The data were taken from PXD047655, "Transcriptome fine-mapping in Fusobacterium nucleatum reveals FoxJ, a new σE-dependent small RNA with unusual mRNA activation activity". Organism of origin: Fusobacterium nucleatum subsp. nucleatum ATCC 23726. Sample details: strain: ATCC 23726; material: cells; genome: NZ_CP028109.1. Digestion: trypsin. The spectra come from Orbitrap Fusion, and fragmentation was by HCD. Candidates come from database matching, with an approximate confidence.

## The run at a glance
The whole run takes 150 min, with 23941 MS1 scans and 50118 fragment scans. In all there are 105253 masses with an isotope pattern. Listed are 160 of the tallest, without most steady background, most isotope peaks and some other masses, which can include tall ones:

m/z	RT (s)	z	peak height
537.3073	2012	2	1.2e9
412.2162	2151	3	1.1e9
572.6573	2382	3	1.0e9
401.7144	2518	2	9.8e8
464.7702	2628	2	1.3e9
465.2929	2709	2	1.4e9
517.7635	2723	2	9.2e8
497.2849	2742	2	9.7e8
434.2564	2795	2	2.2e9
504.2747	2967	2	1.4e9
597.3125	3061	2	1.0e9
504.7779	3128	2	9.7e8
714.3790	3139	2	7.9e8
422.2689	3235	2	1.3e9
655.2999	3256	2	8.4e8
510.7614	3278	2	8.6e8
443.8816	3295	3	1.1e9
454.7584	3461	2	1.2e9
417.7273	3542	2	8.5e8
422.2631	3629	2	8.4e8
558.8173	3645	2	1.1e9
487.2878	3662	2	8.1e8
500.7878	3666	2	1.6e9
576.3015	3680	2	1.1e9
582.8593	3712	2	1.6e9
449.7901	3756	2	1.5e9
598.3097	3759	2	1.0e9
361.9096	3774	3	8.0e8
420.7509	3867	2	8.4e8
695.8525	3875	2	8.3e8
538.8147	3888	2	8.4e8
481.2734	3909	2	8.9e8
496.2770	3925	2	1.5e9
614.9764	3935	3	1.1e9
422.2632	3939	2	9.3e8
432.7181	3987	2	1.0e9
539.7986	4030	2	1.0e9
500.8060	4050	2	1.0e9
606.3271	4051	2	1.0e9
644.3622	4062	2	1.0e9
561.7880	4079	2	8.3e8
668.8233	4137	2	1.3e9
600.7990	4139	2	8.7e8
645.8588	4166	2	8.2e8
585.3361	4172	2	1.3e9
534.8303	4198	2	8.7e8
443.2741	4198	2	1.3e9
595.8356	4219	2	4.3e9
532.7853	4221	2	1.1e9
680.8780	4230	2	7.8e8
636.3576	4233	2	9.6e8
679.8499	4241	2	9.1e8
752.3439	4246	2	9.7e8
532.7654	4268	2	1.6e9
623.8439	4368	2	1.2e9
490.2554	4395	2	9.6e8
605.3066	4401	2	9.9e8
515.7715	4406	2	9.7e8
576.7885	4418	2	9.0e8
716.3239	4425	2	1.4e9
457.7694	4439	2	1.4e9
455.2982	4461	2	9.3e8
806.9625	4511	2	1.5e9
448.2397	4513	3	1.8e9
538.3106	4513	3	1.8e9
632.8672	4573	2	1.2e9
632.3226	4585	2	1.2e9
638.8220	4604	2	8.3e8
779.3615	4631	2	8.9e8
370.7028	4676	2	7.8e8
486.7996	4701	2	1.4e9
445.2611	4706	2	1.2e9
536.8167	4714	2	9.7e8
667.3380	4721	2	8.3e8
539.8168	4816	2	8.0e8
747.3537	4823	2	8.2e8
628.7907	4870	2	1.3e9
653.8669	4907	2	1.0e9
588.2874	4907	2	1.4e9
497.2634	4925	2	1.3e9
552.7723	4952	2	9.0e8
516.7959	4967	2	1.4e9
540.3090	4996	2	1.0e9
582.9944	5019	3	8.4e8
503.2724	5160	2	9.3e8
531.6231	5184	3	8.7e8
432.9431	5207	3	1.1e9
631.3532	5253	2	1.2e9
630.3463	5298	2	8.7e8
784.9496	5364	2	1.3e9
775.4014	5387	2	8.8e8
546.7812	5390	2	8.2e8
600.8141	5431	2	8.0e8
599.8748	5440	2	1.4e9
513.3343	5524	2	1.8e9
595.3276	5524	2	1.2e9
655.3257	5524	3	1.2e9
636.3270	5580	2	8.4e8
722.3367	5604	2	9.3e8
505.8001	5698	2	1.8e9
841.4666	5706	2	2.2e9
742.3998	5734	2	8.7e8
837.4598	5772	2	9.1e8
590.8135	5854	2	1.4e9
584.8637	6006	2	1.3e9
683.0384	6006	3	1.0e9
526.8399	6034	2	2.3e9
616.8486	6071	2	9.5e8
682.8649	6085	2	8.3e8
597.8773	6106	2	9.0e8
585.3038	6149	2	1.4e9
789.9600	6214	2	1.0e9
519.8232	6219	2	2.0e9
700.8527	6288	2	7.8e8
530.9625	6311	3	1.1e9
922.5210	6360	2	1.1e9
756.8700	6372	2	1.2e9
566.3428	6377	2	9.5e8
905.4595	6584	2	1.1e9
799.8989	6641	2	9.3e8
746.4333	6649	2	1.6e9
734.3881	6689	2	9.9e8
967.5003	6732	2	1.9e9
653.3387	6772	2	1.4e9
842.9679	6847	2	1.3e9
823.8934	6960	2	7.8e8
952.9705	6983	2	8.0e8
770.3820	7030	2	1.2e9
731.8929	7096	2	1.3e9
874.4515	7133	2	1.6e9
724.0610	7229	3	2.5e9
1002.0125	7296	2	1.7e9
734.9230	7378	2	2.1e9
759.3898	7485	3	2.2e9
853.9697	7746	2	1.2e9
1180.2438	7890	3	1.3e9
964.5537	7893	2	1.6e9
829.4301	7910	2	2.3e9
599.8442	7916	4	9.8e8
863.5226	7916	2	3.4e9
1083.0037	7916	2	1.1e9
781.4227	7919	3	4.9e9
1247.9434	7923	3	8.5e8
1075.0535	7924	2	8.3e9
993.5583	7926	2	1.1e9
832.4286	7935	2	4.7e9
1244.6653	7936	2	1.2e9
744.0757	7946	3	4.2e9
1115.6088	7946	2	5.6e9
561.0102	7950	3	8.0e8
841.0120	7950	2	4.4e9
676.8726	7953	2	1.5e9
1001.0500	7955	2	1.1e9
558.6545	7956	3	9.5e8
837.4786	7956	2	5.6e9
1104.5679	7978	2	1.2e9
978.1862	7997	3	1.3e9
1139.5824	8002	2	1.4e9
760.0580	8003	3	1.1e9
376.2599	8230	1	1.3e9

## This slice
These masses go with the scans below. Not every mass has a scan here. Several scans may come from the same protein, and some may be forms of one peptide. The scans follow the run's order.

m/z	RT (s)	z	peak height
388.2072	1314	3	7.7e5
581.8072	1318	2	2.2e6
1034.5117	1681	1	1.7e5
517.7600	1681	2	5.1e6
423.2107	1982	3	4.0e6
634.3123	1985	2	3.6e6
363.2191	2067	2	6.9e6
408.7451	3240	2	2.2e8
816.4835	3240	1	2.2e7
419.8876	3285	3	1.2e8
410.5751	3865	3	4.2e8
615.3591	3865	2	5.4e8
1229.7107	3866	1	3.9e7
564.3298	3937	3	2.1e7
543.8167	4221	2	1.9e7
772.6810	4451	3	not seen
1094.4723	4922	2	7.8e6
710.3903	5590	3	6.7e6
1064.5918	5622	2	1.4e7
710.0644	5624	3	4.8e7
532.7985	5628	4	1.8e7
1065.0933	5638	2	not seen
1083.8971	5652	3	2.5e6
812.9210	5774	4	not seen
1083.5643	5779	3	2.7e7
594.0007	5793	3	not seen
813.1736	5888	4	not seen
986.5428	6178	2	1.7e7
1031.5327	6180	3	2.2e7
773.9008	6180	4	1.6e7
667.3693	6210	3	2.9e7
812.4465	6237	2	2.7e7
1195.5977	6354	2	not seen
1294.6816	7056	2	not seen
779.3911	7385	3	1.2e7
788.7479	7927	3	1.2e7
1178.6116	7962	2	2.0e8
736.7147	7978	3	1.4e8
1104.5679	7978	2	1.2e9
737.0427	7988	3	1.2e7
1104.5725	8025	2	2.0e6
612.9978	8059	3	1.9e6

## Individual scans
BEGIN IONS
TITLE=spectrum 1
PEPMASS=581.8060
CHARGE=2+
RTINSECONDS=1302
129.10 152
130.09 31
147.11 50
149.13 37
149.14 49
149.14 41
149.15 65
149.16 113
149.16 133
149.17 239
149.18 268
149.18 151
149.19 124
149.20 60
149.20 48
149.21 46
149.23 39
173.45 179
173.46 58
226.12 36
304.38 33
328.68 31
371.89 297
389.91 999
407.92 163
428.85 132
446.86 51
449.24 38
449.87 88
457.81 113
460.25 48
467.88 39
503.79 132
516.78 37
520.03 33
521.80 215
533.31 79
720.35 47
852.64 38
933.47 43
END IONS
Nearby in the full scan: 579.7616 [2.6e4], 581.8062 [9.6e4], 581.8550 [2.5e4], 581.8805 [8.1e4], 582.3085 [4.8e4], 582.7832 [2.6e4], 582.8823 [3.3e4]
Possible peptides:
#1 KTNVGVDSTNK, 90%
From: OmpA family protein (ompF, D5RC11)
Marked peaks:
129.10 → y1-H2O
130.09 → y1-NH3
147.11 → y1
449.24 → y4
720.35 → y7
933.47 → y9

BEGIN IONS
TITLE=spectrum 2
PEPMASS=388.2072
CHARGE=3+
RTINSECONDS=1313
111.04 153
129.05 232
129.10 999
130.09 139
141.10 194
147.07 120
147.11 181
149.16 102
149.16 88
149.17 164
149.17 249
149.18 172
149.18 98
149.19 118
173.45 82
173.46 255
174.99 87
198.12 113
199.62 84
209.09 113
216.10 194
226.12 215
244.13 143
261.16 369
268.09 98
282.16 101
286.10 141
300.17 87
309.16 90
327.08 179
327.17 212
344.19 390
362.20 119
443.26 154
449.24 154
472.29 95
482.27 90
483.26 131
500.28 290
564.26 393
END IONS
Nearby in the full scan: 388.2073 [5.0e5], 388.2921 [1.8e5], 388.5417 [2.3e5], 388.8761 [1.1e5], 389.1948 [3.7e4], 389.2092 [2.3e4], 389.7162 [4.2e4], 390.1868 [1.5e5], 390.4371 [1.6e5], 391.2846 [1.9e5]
Possible peptides:
#1 KTNVGVDSTNK, 99%
From: OmpA family protein (ompF, D5RC11)
Marked peaks:
129.10 → y1-H2O
130.09 → y1-NH3
147.11 → y1
244.13 → y2-NH3
261.16 → y2
327.17 → b3-NH3
344.19 → b3
362.20 → y3
443.26 → b4
449.24 → y4
472.29 → a5
482.27 → b5-H2O
483.26 → b5-NH3
500.28 → b5
564.26 → y5

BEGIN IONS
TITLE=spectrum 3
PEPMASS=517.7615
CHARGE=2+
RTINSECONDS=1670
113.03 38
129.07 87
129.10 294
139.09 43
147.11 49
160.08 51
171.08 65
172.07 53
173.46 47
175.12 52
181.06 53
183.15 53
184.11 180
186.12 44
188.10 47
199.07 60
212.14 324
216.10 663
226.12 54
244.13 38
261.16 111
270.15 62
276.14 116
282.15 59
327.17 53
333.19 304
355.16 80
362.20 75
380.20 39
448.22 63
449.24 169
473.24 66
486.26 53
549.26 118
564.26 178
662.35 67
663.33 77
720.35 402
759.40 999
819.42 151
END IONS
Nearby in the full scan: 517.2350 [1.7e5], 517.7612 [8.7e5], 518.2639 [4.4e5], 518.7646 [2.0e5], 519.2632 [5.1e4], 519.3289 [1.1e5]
Against scan 1, the neutral mass is about 128.09 Da lighter. The peaks in common include that scan's y1, y4 and y7.
Possible peptides:
#1 TNVGVDSTNK, 99%
From: OmpA family protein (ompF, D5RC11)
Marked peaks:
129.10 → y1-H2O
147.11 → y1
188.10 → a2
199.07 → b2-NH3
216.10 → b2
244.13 → y2-NH3
261.16 → y2
355.16 → b4-NH3
362.20 → y3
449.24 → y4
564.26 → y5
663.33 → y6
720.35 → y7
819.42 → y8

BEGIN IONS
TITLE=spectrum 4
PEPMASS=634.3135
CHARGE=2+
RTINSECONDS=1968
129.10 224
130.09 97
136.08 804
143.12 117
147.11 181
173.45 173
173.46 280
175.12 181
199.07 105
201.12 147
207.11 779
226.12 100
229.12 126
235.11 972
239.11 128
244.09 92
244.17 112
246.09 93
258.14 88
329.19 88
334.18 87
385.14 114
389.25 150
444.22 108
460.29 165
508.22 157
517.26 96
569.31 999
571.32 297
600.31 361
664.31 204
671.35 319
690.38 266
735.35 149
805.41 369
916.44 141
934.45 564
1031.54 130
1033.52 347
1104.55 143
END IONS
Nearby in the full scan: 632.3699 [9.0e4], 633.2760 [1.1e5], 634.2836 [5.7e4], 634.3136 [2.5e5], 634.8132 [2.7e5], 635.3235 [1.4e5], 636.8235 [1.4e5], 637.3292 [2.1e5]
Possible peptides:
#1 YAVEDTEANKK, 99%
From: OmpA family protein (ompF, D5RC11)
Marked peaks:
129.10 → y1-H2O
130.09 → y1-NH3
136.08 → immonium Y
147.11 → y1
201.12 → int(VE-CO)
207.11 → a2
229.12 → int(VE)
235.11 → b2
334.18 → b3
389.25 → y3
460.29 → y4
517.26 → y9^2
571.32 → y5-H2O
690.38 → y6
805.41 → y7
916.44 → y8-H2O
934.45 → y8
1033.52 → y9
1104.55 → y10

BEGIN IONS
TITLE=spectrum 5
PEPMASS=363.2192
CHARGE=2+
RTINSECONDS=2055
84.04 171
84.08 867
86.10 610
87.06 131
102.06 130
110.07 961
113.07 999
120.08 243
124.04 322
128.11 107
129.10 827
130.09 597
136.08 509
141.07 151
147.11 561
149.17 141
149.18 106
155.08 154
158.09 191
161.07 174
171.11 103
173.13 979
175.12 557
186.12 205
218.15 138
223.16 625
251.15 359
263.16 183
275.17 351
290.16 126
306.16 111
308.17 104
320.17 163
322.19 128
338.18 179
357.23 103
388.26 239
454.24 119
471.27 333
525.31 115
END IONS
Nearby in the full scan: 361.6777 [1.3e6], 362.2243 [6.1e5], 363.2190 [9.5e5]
Possible peptides:
#1 SIHIGAK, 99%
From: Uridine phosphorylase (deoD, D5RD99)
Marked peaks:
84.08 → immonium K-NH3
86.10 → immonium L/I
110.07 → immonium H
129.10 → y1-H2O
130.09 → y1-NH3
147.11 → y1
173.13 → a2
218.15 → y2
263.16 → y5^2
275.17 → y3
308.17 → int(HIG)
320.17 → b3-H2O
338.18 → b3
388.26 → y4
525.31 → y5

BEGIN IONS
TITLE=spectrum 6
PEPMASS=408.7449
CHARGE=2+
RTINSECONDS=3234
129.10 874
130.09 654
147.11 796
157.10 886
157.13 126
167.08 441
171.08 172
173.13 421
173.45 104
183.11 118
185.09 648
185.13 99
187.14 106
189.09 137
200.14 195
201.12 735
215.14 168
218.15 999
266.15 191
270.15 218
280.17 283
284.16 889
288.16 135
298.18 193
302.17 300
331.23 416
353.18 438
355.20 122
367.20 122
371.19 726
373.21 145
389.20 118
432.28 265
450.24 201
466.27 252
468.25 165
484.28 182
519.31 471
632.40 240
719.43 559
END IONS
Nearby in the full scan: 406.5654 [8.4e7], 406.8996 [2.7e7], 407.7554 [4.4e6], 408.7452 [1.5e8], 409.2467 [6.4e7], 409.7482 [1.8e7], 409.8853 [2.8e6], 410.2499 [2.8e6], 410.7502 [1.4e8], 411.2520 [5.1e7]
Possible peptides:
#1 PSLSTLAK, 99%
From: OmpA family protein (ompF, D5RC11)
Marked peaks:
129.10 → y1-H2O
130.09 → y1-NH3
147.11 → y1
157.10 → a2
157.13 → int(LA-CO)
167.08 → b2-H2O
171.08 → int(ST-H2O)
185.09 → b2
185.13 → int(LA)
187.14 → int(TL-CO)
189.09 → int(ST)
200.14 → y2-H2O
201.12 → y2-NH3
215.14 → int(TL)
218.15 → y2
270.15 → int(SLS-H2O)
280.17 → b3-H2O
284.16 → int(LST-H2O)
288.16 → int(SLS)
298.18 → b3
302.17 → int(LST)
331.23 → y3
367.20 → b4-H2O
373.21 → int(STLA)
389.20 → int(SLST)
432.28 → y4
468.25 → b5-H2O
519.31 → y5
632.40 → y6
719.43 → y7

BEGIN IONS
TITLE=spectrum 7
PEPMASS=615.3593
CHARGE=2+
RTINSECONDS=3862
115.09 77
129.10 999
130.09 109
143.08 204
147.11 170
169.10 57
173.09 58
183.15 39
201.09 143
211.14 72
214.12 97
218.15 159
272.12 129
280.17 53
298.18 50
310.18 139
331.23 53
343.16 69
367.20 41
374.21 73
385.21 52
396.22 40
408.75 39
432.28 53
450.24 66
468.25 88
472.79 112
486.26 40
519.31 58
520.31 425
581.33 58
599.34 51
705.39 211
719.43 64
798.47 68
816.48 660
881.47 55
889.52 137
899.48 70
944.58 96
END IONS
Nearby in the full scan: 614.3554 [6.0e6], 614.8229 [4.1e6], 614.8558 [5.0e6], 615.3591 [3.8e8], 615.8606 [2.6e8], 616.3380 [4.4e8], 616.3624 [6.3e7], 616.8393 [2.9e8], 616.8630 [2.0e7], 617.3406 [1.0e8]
Relative to scan 6, this peptide measures about 413.23 Da heavier. Recurring here: that scan's y1, y2, y3, y4, y5 and y7.
Possible peptides:
#1 DGIKPSLSTLAK, 99%
From: OmpA family protein (ompF, D5RC11)
Marked peaks:
129.10 → y1-H2O
130.09 → y1-NH3
147.11 → y1
218.15 → y2
280.17 → int(PSL-H2O)
298.18 → int(PSL)
331.23 → y3
385.21 → int(PSLS)
396.22 → b4-H2O
408.75 → y8^2
432.28 → y4
472.79 → y9^2
486.26 → int(PSLST)
519.31 → y5
599.34 → int(PSLSTL)
719.43 → y7
798.47 → y8-H2O
816.48 → y8
881.47 → b9-H2O
899.48 → b9
944.58 → y9
Further peaks fit a co-eluting peptide: AAAEALGQPLYK [z=2] - b2 143.08, b3 214.12, y2 310.18, b4 343.16, y4 520.31, y6 705.39, y8 889.52

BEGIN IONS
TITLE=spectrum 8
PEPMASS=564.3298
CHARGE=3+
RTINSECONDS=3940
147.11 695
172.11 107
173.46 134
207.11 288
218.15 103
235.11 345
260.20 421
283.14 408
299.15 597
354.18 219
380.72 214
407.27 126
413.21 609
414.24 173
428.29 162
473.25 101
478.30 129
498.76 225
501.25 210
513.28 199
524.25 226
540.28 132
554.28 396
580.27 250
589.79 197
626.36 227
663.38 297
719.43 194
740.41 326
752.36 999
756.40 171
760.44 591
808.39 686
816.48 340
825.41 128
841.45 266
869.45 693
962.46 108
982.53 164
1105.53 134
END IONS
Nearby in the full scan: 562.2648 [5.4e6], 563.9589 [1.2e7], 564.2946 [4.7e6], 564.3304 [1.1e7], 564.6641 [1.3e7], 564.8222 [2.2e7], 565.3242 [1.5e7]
Against scan 7, this peptide measures about 461.26 Da heavier. The peaks in common include that scan's y1, y2, y7 and y8.
Possible peptides:
#1 YAVKDGIKPSLSTLAK, 90%
From: OmpA family protein (ompF, D5RC11)
Marked peaks:
147.11 → y1
207.11 → a2
218.15 → y2
235.11 → b2
719.43 → y7
816.48 → y8
Further peaks fit a co-eluting peptide: RENILNELK [z=2] - y2 260.20, b4 513.28, b5 626.36, b6 740.41, b7 869.45, b8 982.53

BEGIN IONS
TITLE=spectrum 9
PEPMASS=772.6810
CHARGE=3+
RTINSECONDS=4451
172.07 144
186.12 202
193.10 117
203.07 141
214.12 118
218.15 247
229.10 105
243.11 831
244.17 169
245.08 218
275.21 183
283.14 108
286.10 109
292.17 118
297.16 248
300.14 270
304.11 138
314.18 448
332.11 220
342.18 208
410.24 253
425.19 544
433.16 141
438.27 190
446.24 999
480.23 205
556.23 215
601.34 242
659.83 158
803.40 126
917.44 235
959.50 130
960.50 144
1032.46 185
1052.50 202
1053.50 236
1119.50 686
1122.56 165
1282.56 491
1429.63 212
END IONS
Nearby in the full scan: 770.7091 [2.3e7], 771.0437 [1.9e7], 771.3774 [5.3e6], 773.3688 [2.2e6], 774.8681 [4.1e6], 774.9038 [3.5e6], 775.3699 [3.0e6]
Possible peptides:
#1 AGNVLTSDEFYSDNSDYYKK, 99%
From: Uridine phosphorylase (deoD, D5RD99)
Marked peaks:
243.11 → b3
275.21 → y2
286.10 → int(TSD-H2O)
304.11 → int(TSD)
314.18 → a4
332.11 → int(SDE)
342.18 → b4
433.16 → int(TSDE)
438.27 → y3
601.34 → y4
803.40 → y6
917.44 → y7
1032.46 → y8
1119.50 → y9
1282.56 → y10
1429.63 → y11

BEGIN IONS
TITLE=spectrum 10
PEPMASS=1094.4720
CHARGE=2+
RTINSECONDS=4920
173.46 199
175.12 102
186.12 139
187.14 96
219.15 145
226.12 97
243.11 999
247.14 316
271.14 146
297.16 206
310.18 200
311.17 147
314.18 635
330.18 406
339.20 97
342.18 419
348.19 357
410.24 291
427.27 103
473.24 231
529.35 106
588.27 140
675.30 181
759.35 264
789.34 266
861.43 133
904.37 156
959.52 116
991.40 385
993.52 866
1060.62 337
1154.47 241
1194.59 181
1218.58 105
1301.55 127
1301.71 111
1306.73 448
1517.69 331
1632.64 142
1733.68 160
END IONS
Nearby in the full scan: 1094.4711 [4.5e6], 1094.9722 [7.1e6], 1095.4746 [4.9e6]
Compared with scan 9, this peptide measures about 128.09 Da lighter. Recurring here: scan 9's b3 and b4. Shifted by that mass: that scan's y3 to 310.18 (y2 here), y4 to 473.24 (y3 here), y6 to 675.30 (y5 here), y7 to 789.34 (y6 here), y8 to 904.37 (y7 here).
Possible peptides:
#1 AGNVLTSDEFYSDNSDYYK, 99%
From: Uridine phosphorylase (deoD, D5RD99)
Marked peaks:
243.11 → b3
271.14 → int(GNV)
310.18 → y2
314.18 → a4
342.18 → b4
473.24 → y3
588.27 → y4
675.30 → y5
789.34 → y6
904.37 → y7
991.40 → y8
1154.47 → y9
1632.64 → y13
1733.68 → y14

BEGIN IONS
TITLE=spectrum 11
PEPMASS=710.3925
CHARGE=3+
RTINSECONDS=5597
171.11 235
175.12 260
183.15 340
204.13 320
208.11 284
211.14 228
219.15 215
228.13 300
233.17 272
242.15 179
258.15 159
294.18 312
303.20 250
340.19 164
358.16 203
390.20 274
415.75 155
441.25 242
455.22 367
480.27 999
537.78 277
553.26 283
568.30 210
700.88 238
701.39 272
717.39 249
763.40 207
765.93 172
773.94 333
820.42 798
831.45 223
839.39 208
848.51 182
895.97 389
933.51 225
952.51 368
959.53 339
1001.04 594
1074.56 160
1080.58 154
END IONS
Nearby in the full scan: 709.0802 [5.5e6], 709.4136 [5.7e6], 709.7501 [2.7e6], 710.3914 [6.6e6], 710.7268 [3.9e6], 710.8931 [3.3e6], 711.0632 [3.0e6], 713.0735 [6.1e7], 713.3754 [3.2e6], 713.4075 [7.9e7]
Possible peptides:
#1 KPLEDIIVFN[Deamidated]EEGVTIRR, 99%
From: OmpA family protein (ompF, D5RC11)
Marked peaks:
175.12 → y1
258.15 → int(GVT)
340.19 → b6-NH3^2
358.16 → int(LED)
415.75 → y7^2
455.22 → int(PLED)
480.27 → y8^2
537.78 → y9^2
568.30 → int(PLEDI)
717.39 → y12^2
773.94 → y13^2
831.45 → y14^2
895.97 → y15^2
952.51 → y16^2
959.53 → y8
1001.04 → y17^2
1074.56 → y9

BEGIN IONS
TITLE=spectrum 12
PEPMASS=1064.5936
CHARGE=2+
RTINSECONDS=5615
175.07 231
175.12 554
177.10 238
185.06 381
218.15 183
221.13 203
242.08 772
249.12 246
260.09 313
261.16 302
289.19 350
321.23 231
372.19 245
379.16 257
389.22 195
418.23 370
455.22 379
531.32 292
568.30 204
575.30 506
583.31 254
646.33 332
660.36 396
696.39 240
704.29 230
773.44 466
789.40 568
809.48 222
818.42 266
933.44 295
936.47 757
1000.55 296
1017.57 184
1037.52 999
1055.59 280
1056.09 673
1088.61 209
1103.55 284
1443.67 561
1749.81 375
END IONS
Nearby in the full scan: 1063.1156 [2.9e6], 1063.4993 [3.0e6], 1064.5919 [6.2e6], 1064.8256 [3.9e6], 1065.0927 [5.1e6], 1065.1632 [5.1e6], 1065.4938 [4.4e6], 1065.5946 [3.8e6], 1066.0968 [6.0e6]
Compared with scan 11, this peptide measures about 0.98 Da lighter. Shared peaks include that scan's y1. Shifted by that mass, divided by the ion's charge: scan 11's y13^2 to 773.44, y17^2 to 1000.55.
Possible peptides:
#1 KPLEDIIVFNEEGVTIRR, 90%
From: OmpA family protein (ompF, D5RC11)
Marked peaks:
175.12 → y1
321.23 → b3-H2O
455.22 → int(PLED)
568.30 → int(PLEDI)
583.31 → b5
660.36 → y11^2
696.39 → b6
773.44 → y13^2
809.48 → b7
1000.55 → y17^2
1056.09 → prec-NH3^2

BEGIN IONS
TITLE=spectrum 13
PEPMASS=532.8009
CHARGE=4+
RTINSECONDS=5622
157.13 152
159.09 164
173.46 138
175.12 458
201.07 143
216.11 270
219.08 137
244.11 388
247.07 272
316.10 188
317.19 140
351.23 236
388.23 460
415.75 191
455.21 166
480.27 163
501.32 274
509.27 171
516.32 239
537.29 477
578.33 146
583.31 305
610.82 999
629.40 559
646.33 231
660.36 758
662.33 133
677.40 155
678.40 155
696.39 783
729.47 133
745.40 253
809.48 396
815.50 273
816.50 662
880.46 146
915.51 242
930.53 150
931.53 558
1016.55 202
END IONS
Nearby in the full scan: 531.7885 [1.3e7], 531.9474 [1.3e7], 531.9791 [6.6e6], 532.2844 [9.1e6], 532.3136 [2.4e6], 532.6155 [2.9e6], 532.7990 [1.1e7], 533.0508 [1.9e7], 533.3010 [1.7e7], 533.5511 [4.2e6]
Same neutral mass as scan 12, at another charge and at about the same time. Recurring here: that scan's b5, b6, b7, y1 and y11^2.
Possible peptides:
#1 KPLEDIIVFNEEGVTIRR, 99%
From: OmpA family protein (ompF, D5RC11)
Marked peaks:
175.12 → y1
351.23 → y6^2
415.75 → y7^2
455.21 → int(PLED)
480.27 → y8^2
537.29 → y9^2
583.31 → b5
610.82 → y10^2
660.36 → y11^2
696.39 → b6
809.48 → b7

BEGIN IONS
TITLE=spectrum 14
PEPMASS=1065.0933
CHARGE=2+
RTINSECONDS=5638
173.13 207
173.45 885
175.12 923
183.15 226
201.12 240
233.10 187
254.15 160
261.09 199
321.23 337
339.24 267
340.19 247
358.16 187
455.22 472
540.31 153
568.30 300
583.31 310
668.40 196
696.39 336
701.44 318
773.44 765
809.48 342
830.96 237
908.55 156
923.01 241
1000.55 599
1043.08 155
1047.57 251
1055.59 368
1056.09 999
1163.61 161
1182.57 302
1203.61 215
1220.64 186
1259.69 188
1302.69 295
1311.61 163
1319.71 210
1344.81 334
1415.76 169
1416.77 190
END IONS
Possible peptides:
#1 KPLEDIIVFNEEGVTIRR at M+1, 99%
From: OmpA family protein (ompF, D5RC11)
Marked peaks:
173.13 → int(VT-CO)
175.12 → y1
201.12 → int(VT)
321.23 → b3-H2O
339.24 → b3
340.19 → int(PLE)
358.16 → int(LED)
455.22 → int(PLED)
568.30 → int(PLEDI)
583.31 → b5
668.40 → a6
696.39 → b6
701.44 → y6
773.44 → y13^2
809.48 → b7
830.96 → y14^2
908.55 → b8
1000.55 → y17^2
1055.59 → prec-H2O^2
1056.09 → prec-NH3^2
1203.61 → y10-NH3
1220.64 → y10
1302.69 → y11-NH3
1319.71 → y11
1415.76 → y12-NH3
1416.77 → y12-NH3 iso1

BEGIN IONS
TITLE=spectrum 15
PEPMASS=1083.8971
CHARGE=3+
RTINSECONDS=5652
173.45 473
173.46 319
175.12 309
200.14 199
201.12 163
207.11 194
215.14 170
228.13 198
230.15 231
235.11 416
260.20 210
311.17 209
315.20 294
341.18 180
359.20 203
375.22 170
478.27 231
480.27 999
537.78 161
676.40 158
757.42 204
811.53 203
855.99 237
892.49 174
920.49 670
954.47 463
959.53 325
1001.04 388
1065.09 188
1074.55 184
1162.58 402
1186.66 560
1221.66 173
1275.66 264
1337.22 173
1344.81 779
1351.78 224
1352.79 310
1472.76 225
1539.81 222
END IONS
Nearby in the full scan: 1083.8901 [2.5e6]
Relative to scan 11, this peptide measures about 1120.51 Da heavier. The peaks in common include that scan's y1, y8, y8^2, y9, y9^2 and y17^2.
Possible peptides:
#1 YAVEDTEANKKPLEDIIVFN[Deamidated]EEGVTIRR, 90%
From: OmpA family protein (ompF, D5RC11)
Marked peaks:
175.12 → y1
207.11 → a2
235.11 → b2
480.27 → y8^2
537.78 → y9^2
959.53 → y8
1001.04 → y17^2
1065.09 → y18^2
1074.55 → y9

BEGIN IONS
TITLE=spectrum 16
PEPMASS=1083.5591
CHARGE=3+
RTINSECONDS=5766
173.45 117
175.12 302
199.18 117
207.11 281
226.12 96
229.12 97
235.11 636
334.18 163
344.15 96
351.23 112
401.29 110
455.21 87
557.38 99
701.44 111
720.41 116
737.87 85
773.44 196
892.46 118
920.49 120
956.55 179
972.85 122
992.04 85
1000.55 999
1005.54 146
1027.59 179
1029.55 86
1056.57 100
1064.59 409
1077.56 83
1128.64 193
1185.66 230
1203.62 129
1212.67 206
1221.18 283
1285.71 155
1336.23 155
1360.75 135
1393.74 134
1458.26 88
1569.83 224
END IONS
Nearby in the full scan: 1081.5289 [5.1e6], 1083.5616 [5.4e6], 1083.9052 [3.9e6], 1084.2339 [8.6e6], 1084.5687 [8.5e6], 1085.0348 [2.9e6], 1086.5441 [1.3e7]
Against scan 15, the neutral mass is about 1.01 Da lighter. Recurring here: scan 15's b2 and y1. Shifted by that mass, divided by the ion's charge: that scan's y17^2 to 1000.55, y18^2 to 1064.59.
Possible peptides:
#1 YAVEDTEANKKPLEDIIVFNEEGVTIRR, 90%
From: OmpA family protein (ompF, D5RC11)
Marked peaks:
175.12 → y1
207.11 → a2
229.12 → int(VE)
235.11 → b2
334.18 → b3
344.15 → int(VED)
351.23 → y6^2
455.21 → int(PLED)
701.44 → y6
773.44 → y13^2
992.04 → y17-NH3^2
1000.55 → y17^2
1005.54 → y26^3
1064.59 → y18^2
1077.56 → prec-H2O^3
1128.64 → y19^2
1185.66 → y20^2
1203.62 → y10-NH3
1212.67 → y21-NH3^2
1221.18 → y21^2
1285.71 → y22^2
1336.23 → y23^2
1393.74 → y24^2
1458.26 → y25^2

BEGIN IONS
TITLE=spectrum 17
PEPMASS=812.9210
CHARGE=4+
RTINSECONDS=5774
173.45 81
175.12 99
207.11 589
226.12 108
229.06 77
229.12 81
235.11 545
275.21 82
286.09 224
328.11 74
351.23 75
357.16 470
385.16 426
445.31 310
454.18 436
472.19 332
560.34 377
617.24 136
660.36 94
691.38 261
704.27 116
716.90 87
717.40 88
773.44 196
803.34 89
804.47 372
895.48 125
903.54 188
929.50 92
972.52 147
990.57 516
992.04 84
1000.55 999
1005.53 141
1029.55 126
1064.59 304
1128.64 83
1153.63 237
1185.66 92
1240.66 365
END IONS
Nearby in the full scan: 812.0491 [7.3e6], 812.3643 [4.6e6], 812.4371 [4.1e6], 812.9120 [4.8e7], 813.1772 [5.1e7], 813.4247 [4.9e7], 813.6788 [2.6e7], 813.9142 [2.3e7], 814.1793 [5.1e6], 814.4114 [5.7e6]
The same neutral mass as scan 16, at another charge and at about the same time. Shared peaks include scan 16's y1, y6^2, y13^2, y17^2, y18^2, y19^2, y20^2 and y26^3.
Possible peptides:
#1 YAVEDTEANKKPLEDIIVFNEEGVTIRR, 90%
From: OmpA family protein (ompF, D5RC11)
Marked peaks:
175.12 → y1
207.11 → a2
229.12 → int(VE)
235.11 → b2
351.23 → y6^2
660.36 → y11^2
716.90 → y12^2
717.40 → y12^2 iso1
773.44 → y13^2
895.48 → y15^2
929.50 → y24^3
972.52 → y25^3
992.04 → y17-NH3^2
1000.55 → y17^2
1005.53 → y26^3
1064.59 → y18^2
1128.64 → y19^2
1185.66 → y20^2

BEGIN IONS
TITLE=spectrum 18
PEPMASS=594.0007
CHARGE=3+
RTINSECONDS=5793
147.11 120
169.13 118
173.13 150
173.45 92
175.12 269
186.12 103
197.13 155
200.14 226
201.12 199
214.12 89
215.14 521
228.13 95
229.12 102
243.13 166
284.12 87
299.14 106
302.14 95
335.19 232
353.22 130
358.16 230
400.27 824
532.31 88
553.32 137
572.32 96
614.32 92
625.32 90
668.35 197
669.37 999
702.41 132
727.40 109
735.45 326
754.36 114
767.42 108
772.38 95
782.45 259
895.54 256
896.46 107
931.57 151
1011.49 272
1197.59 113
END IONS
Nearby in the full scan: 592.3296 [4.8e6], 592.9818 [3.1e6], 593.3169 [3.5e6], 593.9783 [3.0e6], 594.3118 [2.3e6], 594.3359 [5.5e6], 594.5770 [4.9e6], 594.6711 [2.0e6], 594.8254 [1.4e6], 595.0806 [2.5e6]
Possible peptides:
#1 LEDIAETILLPGDPKR, 99%
From: Uridine phosphorylase (deoD, D5RD99)
Marked peaks:
175.12 → y1
201.12 → int(DI-CO)
215.14 → a2
229.12 → int(DI)
243.13 → b2
284.12 → int(AET-H2O)
302.14 → int(AET)
335.19 → y6^2
358.16 → b3
400.27 → y3
572.32 → y5
669.37 → y6
754.36 → b7-H2O
772.38 → b7
782.45 → y7
895.54 → y8

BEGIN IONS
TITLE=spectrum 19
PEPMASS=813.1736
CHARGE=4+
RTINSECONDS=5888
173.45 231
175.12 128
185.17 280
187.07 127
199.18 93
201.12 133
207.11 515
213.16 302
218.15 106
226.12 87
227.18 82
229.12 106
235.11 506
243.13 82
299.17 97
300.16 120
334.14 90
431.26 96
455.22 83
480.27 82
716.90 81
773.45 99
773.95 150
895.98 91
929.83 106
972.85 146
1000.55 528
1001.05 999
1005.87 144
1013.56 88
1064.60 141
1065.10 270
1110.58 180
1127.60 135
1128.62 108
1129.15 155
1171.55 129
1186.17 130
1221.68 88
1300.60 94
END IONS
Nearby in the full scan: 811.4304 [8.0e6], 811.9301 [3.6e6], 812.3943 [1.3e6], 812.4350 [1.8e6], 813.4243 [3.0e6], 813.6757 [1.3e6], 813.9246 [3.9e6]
Same neutral mass as scan 15, in a different charge state, but 4 min later. A modification may sit on another residue here, which would move the fragments between the two sites. The peaks in common include scan 15's b2, y1 and y8^2.
Possible peptides:
#1 YAVEDTEAN[Deamidated]KKPLEDIIVFNEEGVTIRR, 60%
#2 YAVEDTEANKKPLEDIIVFN[Deamidated]EEGVTIRR, 10%
The fragments leave the site open.
From: OmpA family protein (ompF, D5RC11), if the peptide is right
Marked peaks, assuming the first:
175.12 → y1
207.11 → a2
235.11 → b2
300.16 → int(AVE)
455.22 → int(PLED)
480.27 → y8^2
716.90 → y12^2
773.45 → y13^2
773.95 → y13^2 iso1
929.83 → y24^3
972.85 → y25^3
1000.55 → y17^2
1001.05 → y17^2 iso1
1005.87 → y26^3
1064.60 → y18^2
1065.10 → y18^2 iso1
1128.62 → y19^2
1186.17 → y20^2
1221.68 → y21^2

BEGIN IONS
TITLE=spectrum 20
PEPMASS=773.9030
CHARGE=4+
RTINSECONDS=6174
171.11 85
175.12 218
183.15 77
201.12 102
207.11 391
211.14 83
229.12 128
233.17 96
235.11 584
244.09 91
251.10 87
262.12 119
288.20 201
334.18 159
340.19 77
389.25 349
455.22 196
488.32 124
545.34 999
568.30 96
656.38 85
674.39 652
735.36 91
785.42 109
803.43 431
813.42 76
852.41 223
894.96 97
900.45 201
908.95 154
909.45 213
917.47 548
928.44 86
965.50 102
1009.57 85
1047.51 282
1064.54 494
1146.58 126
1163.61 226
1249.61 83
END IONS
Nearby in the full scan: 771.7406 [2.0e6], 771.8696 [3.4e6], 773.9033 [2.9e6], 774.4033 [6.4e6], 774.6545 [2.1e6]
Against scan 16, the neutral mass is about 156.07 Da lighter. The peaks in common include that scan's b2, b3 and y1.
Possible peptides:
#1 YAVEDTEANKKPLEDIIVFNEEGVTIR, 99%
From: OmpA family protein (ompF, D5RC11)
Marked peaks:
171.11 → int(AV)
175.12 → y1
183.15 → int(PL-CO)
201.12 → int(VT)
207.11 → a2
211.14 → int(PL)
229.12 → int(VE)
235.11 → b2
244.09 → int(NE)
262.12 → int(FN)
288.20 → y2
334.18 → b3
340.19 → int(PLE)
389.25 → y3
455.22 → int(PLED)
488.32 → y4
545.34 → y5
568.30 → int(PLEDI)
656.38 → y6-H2O
674.39 → y6
785.42 → y7-H2O
803.43 → y7
852.41 → b15^2
900.45 → y8-NH3
908.95 → b16^2
909.45 → b16^2 iso1
917.47 → y8
965.50 → b17^2
1047.51 → y9-NH3
1064.54 → y9
1146.58 → y10-NH3
1163.61 → y10
1249.61 → b11

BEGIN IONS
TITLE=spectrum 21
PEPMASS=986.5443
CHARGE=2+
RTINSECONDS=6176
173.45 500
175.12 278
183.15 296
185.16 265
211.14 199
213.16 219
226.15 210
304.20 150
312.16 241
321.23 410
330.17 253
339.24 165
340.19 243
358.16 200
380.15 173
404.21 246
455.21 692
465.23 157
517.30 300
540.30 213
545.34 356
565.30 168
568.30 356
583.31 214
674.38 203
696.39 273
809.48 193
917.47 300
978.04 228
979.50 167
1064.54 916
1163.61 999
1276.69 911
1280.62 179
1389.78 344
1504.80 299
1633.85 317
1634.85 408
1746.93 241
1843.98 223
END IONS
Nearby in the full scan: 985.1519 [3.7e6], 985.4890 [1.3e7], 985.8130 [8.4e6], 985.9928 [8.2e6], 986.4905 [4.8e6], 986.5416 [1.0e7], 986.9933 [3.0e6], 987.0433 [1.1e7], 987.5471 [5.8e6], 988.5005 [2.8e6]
Against scan 12, the neutral mass is about 156.10 Da lighter. Shared peaks include that scan's b5, b6, b7 and y1.
Possible peptides:
#1 KPLEDIIVFNEEGVTIR, 99%
From: OmpA family protein (ompF, D5RC11)
Marked peaks:
175.12 → y1
183.15 → int(PL-CO)
185.16 → int(IV-CO)
211.14 → int(PL)
213.16 → int(IV)
226.15 → b2
321.23 → b3-H2O
339.24 → b3
340.19 → int(PLE)
358.16 → int(LED)
455.21 → int(PLED)
545.34 → y5
565.30 → b5-H2O
568.30 → int(PLEDI)
583.31 → b5
674.38 → y6
696.39 → b6
809.48 → b7
917.47 → y8
978.04 → prec-NH3^2
1064.54 → y9
1163.61 → y10
1276.69 → y11
1389.78 → y12
1504.80 → y13
1633.85 → y14
1634.85 → y14 iso1
1746.93 → y15
1843.98 → y16

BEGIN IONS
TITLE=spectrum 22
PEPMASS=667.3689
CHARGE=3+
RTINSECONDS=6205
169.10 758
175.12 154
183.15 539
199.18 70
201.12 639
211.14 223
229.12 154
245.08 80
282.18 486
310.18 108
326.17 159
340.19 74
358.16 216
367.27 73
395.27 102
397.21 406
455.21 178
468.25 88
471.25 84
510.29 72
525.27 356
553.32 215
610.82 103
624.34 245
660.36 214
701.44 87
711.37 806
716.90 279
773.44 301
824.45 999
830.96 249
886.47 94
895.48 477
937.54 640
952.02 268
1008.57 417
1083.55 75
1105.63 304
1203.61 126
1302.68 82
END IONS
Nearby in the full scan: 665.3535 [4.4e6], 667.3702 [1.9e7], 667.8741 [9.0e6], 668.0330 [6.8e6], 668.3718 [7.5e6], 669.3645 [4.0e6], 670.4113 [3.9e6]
Compared with scan 12, the neutral mass is about 128.09 Da lighter. The peaks in common include that scan's y1, y11^2 and y13^2. Shifted by that mass: scan 12's b5 to 455.21 (b4 here).
Possible peptides:
#1 PLEDIIVFNEEGVTIRR, 99%
From: OmpA family protein (ompF, D5RC11)
Marked peaks:
175.12 → y1
183.15 → a2
211.14 → b2
340.19 → b3
358.16 → int(LED)
455.21 → b4
471.25 → int(LEDI)
610.82 → y10^2
660.36 → y11^2
701.44 → y6
716.90 → y12^2
773.44 → y13^2
830.96 → y14^2
886.47 → y15-H2O^2
895.48 → y15^2
952.02 → y16^2
1203.61 → y10-NH3
1302.68 → y11-NH3

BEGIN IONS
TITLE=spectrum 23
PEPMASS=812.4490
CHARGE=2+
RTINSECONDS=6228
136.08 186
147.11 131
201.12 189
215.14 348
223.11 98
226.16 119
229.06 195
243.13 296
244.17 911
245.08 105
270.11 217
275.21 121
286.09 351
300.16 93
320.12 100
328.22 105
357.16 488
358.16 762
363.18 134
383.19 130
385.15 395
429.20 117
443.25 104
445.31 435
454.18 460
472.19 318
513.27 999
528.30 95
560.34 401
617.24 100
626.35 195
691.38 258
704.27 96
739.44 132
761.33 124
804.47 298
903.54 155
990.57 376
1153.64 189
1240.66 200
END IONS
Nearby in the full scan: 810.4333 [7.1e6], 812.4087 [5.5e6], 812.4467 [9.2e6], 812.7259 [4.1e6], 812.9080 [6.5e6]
Against scan 18, the neutral mass is about 156.10 Da lighter. Shared peaks include scan 18's b2 and b3. Moved by the same mass: that scan's y3 to 244.17 (y2 here), y6 to 513.27 (y5 here), y7 to 626.35 (y6 here), y8 to 739.44 (y7 here).
Possible peptides:
#1 LEDIAETILLPGDPK, 99%
From: Uridine phosphorylase (deoD, D5RD99)
Marked peaks:
147.11 → y1
215.14 → a2
226.16 → y2-H2O
243.13 → b2
244.17 → y2
245.08 → int(ED)
270.11 → int(PGD)
300.16 → int(DIA)
328.22 → int(TIL)
358.16 → b3
383.19 → int(LPGD)
429.20 → int(EDIA)
513.27 → y5
626.35 → y6
691.38 → y13^2
739.44 → y7

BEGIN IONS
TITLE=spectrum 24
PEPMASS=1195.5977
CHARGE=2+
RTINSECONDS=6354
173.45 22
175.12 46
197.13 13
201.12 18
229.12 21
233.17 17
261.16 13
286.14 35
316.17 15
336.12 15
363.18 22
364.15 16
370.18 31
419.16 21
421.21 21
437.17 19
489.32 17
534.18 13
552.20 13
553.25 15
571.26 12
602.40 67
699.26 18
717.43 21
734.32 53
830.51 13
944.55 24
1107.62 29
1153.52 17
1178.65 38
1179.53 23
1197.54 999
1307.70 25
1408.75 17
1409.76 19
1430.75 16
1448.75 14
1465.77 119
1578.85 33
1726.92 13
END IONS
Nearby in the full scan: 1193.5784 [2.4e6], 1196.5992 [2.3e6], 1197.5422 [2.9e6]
Possible peptides:
#1 IDGYTDFIGTEAYNLDLSVKR, 99%
From: OmpA family protein (ompF, D5RC11)
Marked peaks:
175.12 → y1
201.12 → a2
229.12 → b2
286.14 → b3
336.12 → int(DGY)
364.15 → int(TDF)
437.17 → int(DGYT)
489.32 → y4
602.40 → y5
717.43 → y6
830.51 → y7
944.55 → y8
1107.62 → y9
1178.65 → y10
1307.70 → y11
1408.75 → y12
1409.76 → y12 iso1
1448.75 → y13-NH3
1465.77 → y13
1578.85 → y14

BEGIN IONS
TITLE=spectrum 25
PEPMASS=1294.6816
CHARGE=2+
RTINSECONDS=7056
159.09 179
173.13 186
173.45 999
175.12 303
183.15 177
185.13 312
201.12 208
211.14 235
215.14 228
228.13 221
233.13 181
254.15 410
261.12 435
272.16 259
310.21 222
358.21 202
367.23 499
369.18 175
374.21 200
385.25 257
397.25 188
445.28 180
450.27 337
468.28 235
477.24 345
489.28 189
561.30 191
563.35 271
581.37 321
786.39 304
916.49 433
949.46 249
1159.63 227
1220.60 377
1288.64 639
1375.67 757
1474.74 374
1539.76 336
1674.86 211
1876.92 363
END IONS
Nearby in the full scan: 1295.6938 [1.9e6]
Possible peptides:
#1 ALSILTISDSLVSPEITSAEEREK, 90%
From: Uridine phosphorylase (deoD, D5RD99)
Marked peaks:
185.13 → b2
254.15 → b3-H2O
272.16 → b3
367.23 → b4-H2O
385.25 → b4
397.25 → int(LVSP)
561.30 → y4
581.37 → b6-H2O
949.46 → y8
1288.64 → y11
1375.67 → y12
1474.74 → y13
1674.86 → y15
1876.92 → y17

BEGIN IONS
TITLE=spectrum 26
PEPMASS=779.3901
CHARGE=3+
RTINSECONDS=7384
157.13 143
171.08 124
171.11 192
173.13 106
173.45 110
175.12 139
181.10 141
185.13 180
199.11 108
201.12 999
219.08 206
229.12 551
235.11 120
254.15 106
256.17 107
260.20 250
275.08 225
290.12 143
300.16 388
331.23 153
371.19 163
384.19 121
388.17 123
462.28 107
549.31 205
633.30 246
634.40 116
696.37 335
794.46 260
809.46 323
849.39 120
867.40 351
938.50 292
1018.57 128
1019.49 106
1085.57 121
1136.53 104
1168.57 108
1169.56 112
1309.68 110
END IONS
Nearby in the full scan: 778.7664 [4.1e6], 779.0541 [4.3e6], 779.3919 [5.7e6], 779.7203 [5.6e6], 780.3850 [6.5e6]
Possible peptides:
#1 KFN[Deamidated]GANFSPTANFELFSMALK at M+1, 70%
#2 KFNGAN[Deamidated]FSPTANFELFSMALK at M+1, 20%
From: Uridine phosphorylase (deoD, D5RD99)
Marked peaks, assuming the first:
260.20 → y2
290.12 → int(SMA)
331.23 → y3
384.19 → int(PTAN)
462.28 → y4
549.31 → y5
633.30 → b6
696.37 → y6
809.46 → y7
849.39 → b8-H2O
867.40 → b8
938.50 → y8
1085.57 → y9
1136.53 → b11

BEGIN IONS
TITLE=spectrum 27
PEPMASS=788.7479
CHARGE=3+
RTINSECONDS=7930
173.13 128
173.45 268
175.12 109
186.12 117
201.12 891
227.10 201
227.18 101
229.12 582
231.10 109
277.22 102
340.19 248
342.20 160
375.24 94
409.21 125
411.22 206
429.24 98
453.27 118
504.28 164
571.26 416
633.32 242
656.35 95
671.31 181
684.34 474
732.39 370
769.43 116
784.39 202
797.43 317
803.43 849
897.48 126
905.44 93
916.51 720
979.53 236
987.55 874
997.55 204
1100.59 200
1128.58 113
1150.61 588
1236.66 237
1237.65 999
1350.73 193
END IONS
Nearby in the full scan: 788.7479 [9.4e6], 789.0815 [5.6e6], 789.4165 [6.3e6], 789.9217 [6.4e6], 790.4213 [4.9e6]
Possible peptides:
#1 REGNNLILSMPELILFDFDK, 90%
From: OmpA family protein (ompF, D5RC11)
Marked peaks:
340.19 → int(PEL)
409.21 → y3
453.27 → int(PELI)
571.26 → b5
656.35 → a6
671.31 → y5
684.34 → b6
769.43 → a7
784.39 → y6
797.43 → b7
897.48 → y7
979.53 → b9-H2O
997.55 → b9
1100.59 → a10
1128.58 → b10
1236.66 → y10

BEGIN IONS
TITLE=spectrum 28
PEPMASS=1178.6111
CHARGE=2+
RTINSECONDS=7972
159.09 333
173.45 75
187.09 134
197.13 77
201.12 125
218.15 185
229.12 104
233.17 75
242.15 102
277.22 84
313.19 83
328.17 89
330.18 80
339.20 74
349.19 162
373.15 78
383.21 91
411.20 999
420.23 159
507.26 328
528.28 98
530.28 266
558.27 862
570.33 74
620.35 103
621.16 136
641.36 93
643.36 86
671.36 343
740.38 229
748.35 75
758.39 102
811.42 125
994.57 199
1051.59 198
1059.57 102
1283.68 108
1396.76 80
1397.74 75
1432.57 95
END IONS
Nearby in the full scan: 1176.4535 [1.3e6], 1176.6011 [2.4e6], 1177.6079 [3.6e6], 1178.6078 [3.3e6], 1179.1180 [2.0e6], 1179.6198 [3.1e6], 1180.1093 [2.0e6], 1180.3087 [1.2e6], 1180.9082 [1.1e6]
Possible peptides:
#1 WADFGVLAVEMETAGLYTLAAK, 35%
From: Uridine phosphorylase (deoD, D5RD99), if the peptide is right
Marked peaks:
159.09 → immonium W
201.12 → y2-NH3
218.15 → y2
373.15 → b3
740.38 → y14-NH3^2

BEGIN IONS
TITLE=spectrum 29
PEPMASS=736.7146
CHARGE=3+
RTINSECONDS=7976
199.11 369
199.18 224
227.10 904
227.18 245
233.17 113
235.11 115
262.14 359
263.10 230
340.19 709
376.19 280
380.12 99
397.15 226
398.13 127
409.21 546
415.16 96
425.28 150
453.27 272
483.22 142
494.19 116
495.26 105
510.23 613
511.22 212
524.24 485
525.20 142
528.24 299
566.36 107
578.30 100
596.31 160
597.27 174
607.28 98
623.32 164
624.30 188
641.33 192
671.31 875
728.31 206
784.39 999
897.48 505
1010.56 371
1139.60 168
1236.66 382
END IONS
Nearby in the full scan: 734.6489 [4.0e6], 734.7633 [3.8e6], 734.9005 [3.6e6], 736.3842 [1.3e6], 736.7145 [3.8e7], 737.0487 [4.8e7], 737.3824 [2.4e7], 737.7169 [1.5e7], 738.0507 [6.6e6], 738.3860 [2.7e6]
Compared with scan 27, the neutral mass is about 156.10 Da lighter. Recurring here: scan 27's y3, y5, y6, y7 and y10. Moved by the same mass: scan 27's b5 to 415.16 (b4 here), b6 to 528.24 (b5 here), b7 to 641.33 (b6 here).
Possible peptides:
#1 EGNNLILSMPELILFDFDK, 99%
From: OmpA family protein (ompF, D5RC11)
Marked peaks:
199.11 → int(PE-CO)
199.18 → int(LI-CO)
227.10 → int(PE)
227.18 → int(LI)
235.11 → int(FD-CO)
262.14 → y2
263.10 → int(FD)
340.19 → int(PEL)
376.19 → int(LFD)
397.15 → b4-H2O
398.13 → b4-NH3
409.21 → y3
415.16 → b4
453.27 → int(PELI)
510.23 → b5-H2O
511.22 → b5-NH3
524.24 → y4
525.20 → int(FDFD)
528.24 → b5
566.36 → int(PELIL)
623.32 → b6-H2O
624.30 → b6-NH3
641.33 → b6
671.31 → y5
784.39 → y6
897.48 → y7
1010.56 → y8
1139.60 → y9
1236.66 → y10

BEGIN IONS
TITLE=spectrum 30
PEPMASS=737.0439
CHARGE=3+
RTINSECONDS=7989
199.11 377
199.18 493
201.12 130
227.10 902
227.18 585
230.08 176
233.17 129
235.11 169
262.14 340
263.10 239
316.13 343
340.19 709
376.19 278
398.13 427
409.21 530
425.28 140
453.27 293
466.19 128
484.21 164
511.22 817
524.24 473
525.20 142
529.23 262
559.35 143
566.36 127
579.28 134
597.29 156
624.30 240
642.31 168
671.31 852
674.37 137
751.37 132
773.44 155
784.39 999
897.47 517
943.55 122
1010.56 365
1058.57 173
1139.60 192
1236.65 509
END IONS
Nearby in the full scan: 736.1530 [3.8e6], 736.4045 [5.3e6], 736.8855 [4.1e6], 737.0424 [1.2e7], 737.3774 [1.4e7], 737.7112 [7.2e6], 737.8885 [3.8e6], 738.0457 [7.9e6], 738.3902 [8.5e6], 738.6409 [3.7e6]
Possible peptides:
#1 EGN[Deamidated]NLILSMPELILFDFDK, 50%
#2 EGNN[Deamidated]LILSMPELILFDFDK, 45%
The fragments leave the site open.
From: OmpA family protein (ompF, D5RC11)
Marked peaks, assuming the first:
199.11 → int(PE-CO)
199.18 → int(LI-CO)
201.12 → int(LS)
227.10 → int(PE)
227.18 → int(LI)
230.08 → int(N[Deamidated]N)
235.11 → int(FD-CO)
262.14 → y2
263.10 → int(FD)
340.19 → int(PEL)
376.19 → int(LFD)
398.13 → b4-H2O
409.21 → y3
453.27 → int(PELI)
511.22 → b5-H2O
524.24 → y4
525.20 → int(FDFD)
529.23 → b5
566.36 → int(PELIL)
624.30 → b6-H2O
642.31 → b6
671.31 → y5
784.39 → y6
897.47 → y7
1010.56 → y8
1139.60 → y9
1236.65 → y10

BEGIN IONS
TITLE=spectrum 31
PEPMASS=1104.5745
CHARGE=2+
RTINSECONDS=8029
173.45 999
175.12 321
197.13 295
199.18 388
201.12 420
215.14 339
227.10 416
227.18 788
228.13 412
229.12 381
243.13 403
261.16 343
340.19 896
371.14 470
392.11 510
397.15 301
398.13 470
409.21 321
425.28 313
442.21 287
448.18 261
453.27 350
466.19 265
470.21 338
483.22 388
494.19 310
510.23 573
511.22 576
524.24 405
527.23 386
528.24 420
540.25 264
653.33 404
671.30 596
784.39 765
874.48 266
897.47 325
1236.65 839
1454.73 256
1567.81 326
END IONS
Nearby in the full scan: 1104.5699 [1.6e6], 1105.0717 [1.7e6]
Same neutral mass as scan 29, in a different charge state. The peaks in common include scan 29's b5, y3, y4, y5, y6, y7 and y10.
Possible peptides:
#1 EGNNLILSMPELILFDFDK, 90%
From: OmpA family protein (ompF, D5RC11)
Marked peaks:
340.19 → int(PEL)
397.15 → b4-H2O
398.13 → b4-NH3
409.21 → y3
453.27 → int(PELI)
510.23 → b5-H2O
511.22 → b5-NH3
524.24 → y4
528.24 → b5
671.30 → y5
784.39 → y6
897.47 → y7
1236.65 → y10
1454.73 → y12
1567.81 → y13

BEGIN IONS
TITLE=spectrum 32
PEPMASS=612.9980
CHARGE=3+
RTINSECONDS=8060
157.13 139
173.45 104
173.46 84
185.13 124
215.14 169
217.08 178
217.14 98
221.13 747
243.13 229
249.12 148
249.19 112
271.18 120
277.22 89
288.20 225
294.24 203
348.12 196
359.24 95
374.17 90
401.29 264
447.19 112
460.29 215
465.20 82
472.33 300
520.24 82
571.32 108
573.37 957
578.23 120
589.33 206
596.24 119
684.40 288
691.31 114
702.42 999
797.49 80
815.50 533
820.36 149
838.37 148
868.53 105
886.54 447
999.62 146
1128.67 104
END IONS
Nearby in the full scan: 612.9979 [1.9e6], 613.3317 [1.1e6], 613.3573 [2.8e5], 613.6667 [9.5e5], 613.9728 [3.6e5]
Possible peptides:
#1 TFSEMIELALETAIRI, 99%
From: Uridine phosphorylase (deoD, D5RD99)
Marked peaks:
157.13 → int(LA-CO)
185.13 → int(LA)
215.14 → int(IE-CO)
217.08 → int(SE)
221.13 → a2
243.13 → int(IE)
249.12 → b2
271.18 → y2-NH3
288.20 → y2
348.12 → int(SEM)
374.17 → int(EMI)
401.29 → y3
447.19 → b4-H2O
465.20 → b4
472.33 → y4
573.37 → y5
578.23 → b5-H2O
596.24 → b5
684.40 → y6-H2O
691.31 → b6-H2O
702.42 → y6
797.49 → y7-H2O
815.50 → y7
820.36 → b7-H2O
838.37 → b7
868.53 → y8-H2O
886.54 → y8
999.62 → y9
1128.67 → y10

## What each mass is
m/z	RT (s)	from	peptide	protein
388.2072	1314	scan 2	KTNVGVDSTNK	ompF
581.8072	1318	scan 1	KTNVGVDSTNK	ompF
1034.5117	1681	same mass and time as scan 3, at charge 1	TNVGVDSTNK	ompF
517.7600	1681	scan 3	TNVGVDSTNK	ompF
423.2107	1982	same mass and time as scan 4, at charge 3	YAVEDTEANKK	ompF
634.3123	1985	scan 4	YAVEDTEANKK	ompF
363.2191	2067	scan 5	SIHIGAK	deoD
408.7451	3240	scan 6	PSLSTLAK	ompF
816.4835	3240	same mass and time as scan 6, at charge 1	PSLSTLAK	ompF
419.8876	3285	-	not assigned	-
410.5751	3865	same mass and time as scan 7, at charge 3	DGIKPSLSTLAK	ompF
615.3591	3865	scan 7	DGIKPSLSTLAK	ompF
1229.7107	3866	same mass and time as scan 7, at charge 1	DGIKPSLSTLAK	ompF
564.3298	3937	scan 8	YAVKDGIKPSLSTLAK	ompF
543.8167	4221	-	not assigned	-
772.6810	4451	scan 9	AGNVLTSDEFYSDNSDYYKK	deoD
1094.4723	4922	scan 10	AGNVLTSDEFYSDNSDYYK	deoD
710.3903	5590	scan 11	KPLEDIIVFN[Deamidated]EEGVTIRR	ompF
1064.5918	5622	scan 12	KPLEDIIVFNEEGVTIRR	ompF
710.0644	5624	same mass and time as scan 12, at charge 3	KPLEDIIVFNEEGVTIRR	ompF
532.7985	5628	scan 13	KPLEDIIVFNEEGVTIRR	ompF
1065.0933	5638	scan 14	KPLEDIIVFNEEGVTIRR at M+1	ompF
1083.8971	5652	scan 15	YAVEDTEANKKPLEDIIVFN[Deamidated]EEGVTIRR	ompF
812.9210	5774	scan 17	YAVEDTEANKKPLEDIIVFNEEGVTIRR	ompF
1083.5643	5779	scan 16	YAVEDTEANKKPLEDIIVFNEEGVTIRR	ompF
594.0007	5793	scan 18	LEDIAETILLPGDPKR	deoD
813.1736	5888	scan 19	YAVEDTEAN[Deamidated]KKPLEDIIVFNEEGVTIRR (uncertain)	ompF, if the peptide is right
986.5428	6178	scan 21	KPLEDIIVFNEEGVTIR	ompF
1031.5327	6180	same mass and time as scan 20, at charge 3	YAVEDTEANKKPLEDIIVFNEEGVTIR	ompF
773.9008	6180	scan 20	YAVEDTEANKKPLEDIIVFNEEGVTIR	ompF
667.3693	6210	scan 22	PLEDIIVFNEEGVTIRR	ompF
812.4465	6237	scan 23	LEDIAETILLPGDPK	deoD
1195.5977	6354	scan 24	IDGYTDFIGTEAYNLDLSVKR	ompF
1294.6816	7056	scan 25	ALSILTISDSLVSPEITSAEEREK	deoD
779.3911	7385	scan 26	KFN[Deamidated]GANFSPTANFELFSMALK at M+1 (uncertain)	deoD
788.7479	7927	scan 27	REGNNLILSMPELILFDFDK	ompF
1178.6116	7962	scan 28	WADFGVLAVEMETAGLYTLAAK (only a guess)	deoD, if the peptide is right
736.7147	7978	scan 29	EGNNLILSMPELILFDFDK	ompF
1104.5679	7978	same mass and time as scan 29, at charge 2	EGNNLILSMPELILFDFDK	ompF
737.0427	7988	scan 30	EGN[Deamidated]NLILSMPELILFDFDK (site uncertain)	ompF
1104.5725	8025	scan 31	EGNNLILSMPELILFDFDK	ompF
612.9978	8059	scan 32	TFSEMIELALETAIRI	deoD

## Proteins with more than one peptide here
- Scans 1, 2, 3, 4, 6, 7, 8, 11, 12, 13, 14, 15, 16, 17, 20, 21, 22, 24, 27, 29, 30 and 31: 14 peptides of OmpA family protein (ompF, D5RC11). These scans cover residues 26-99 and 111-131 of its 182 residues. Scan 19 may belong here too.
- Scans 5, 9, 10, 18, 23, 25, 26 and 32: 8 peptides of Uridine phosphorylase (deoD, D5RD99). These scans cover residues 8-30, 125-145, 156-175 and 202-241 of its 241 residues. Scan 28 may belong here too.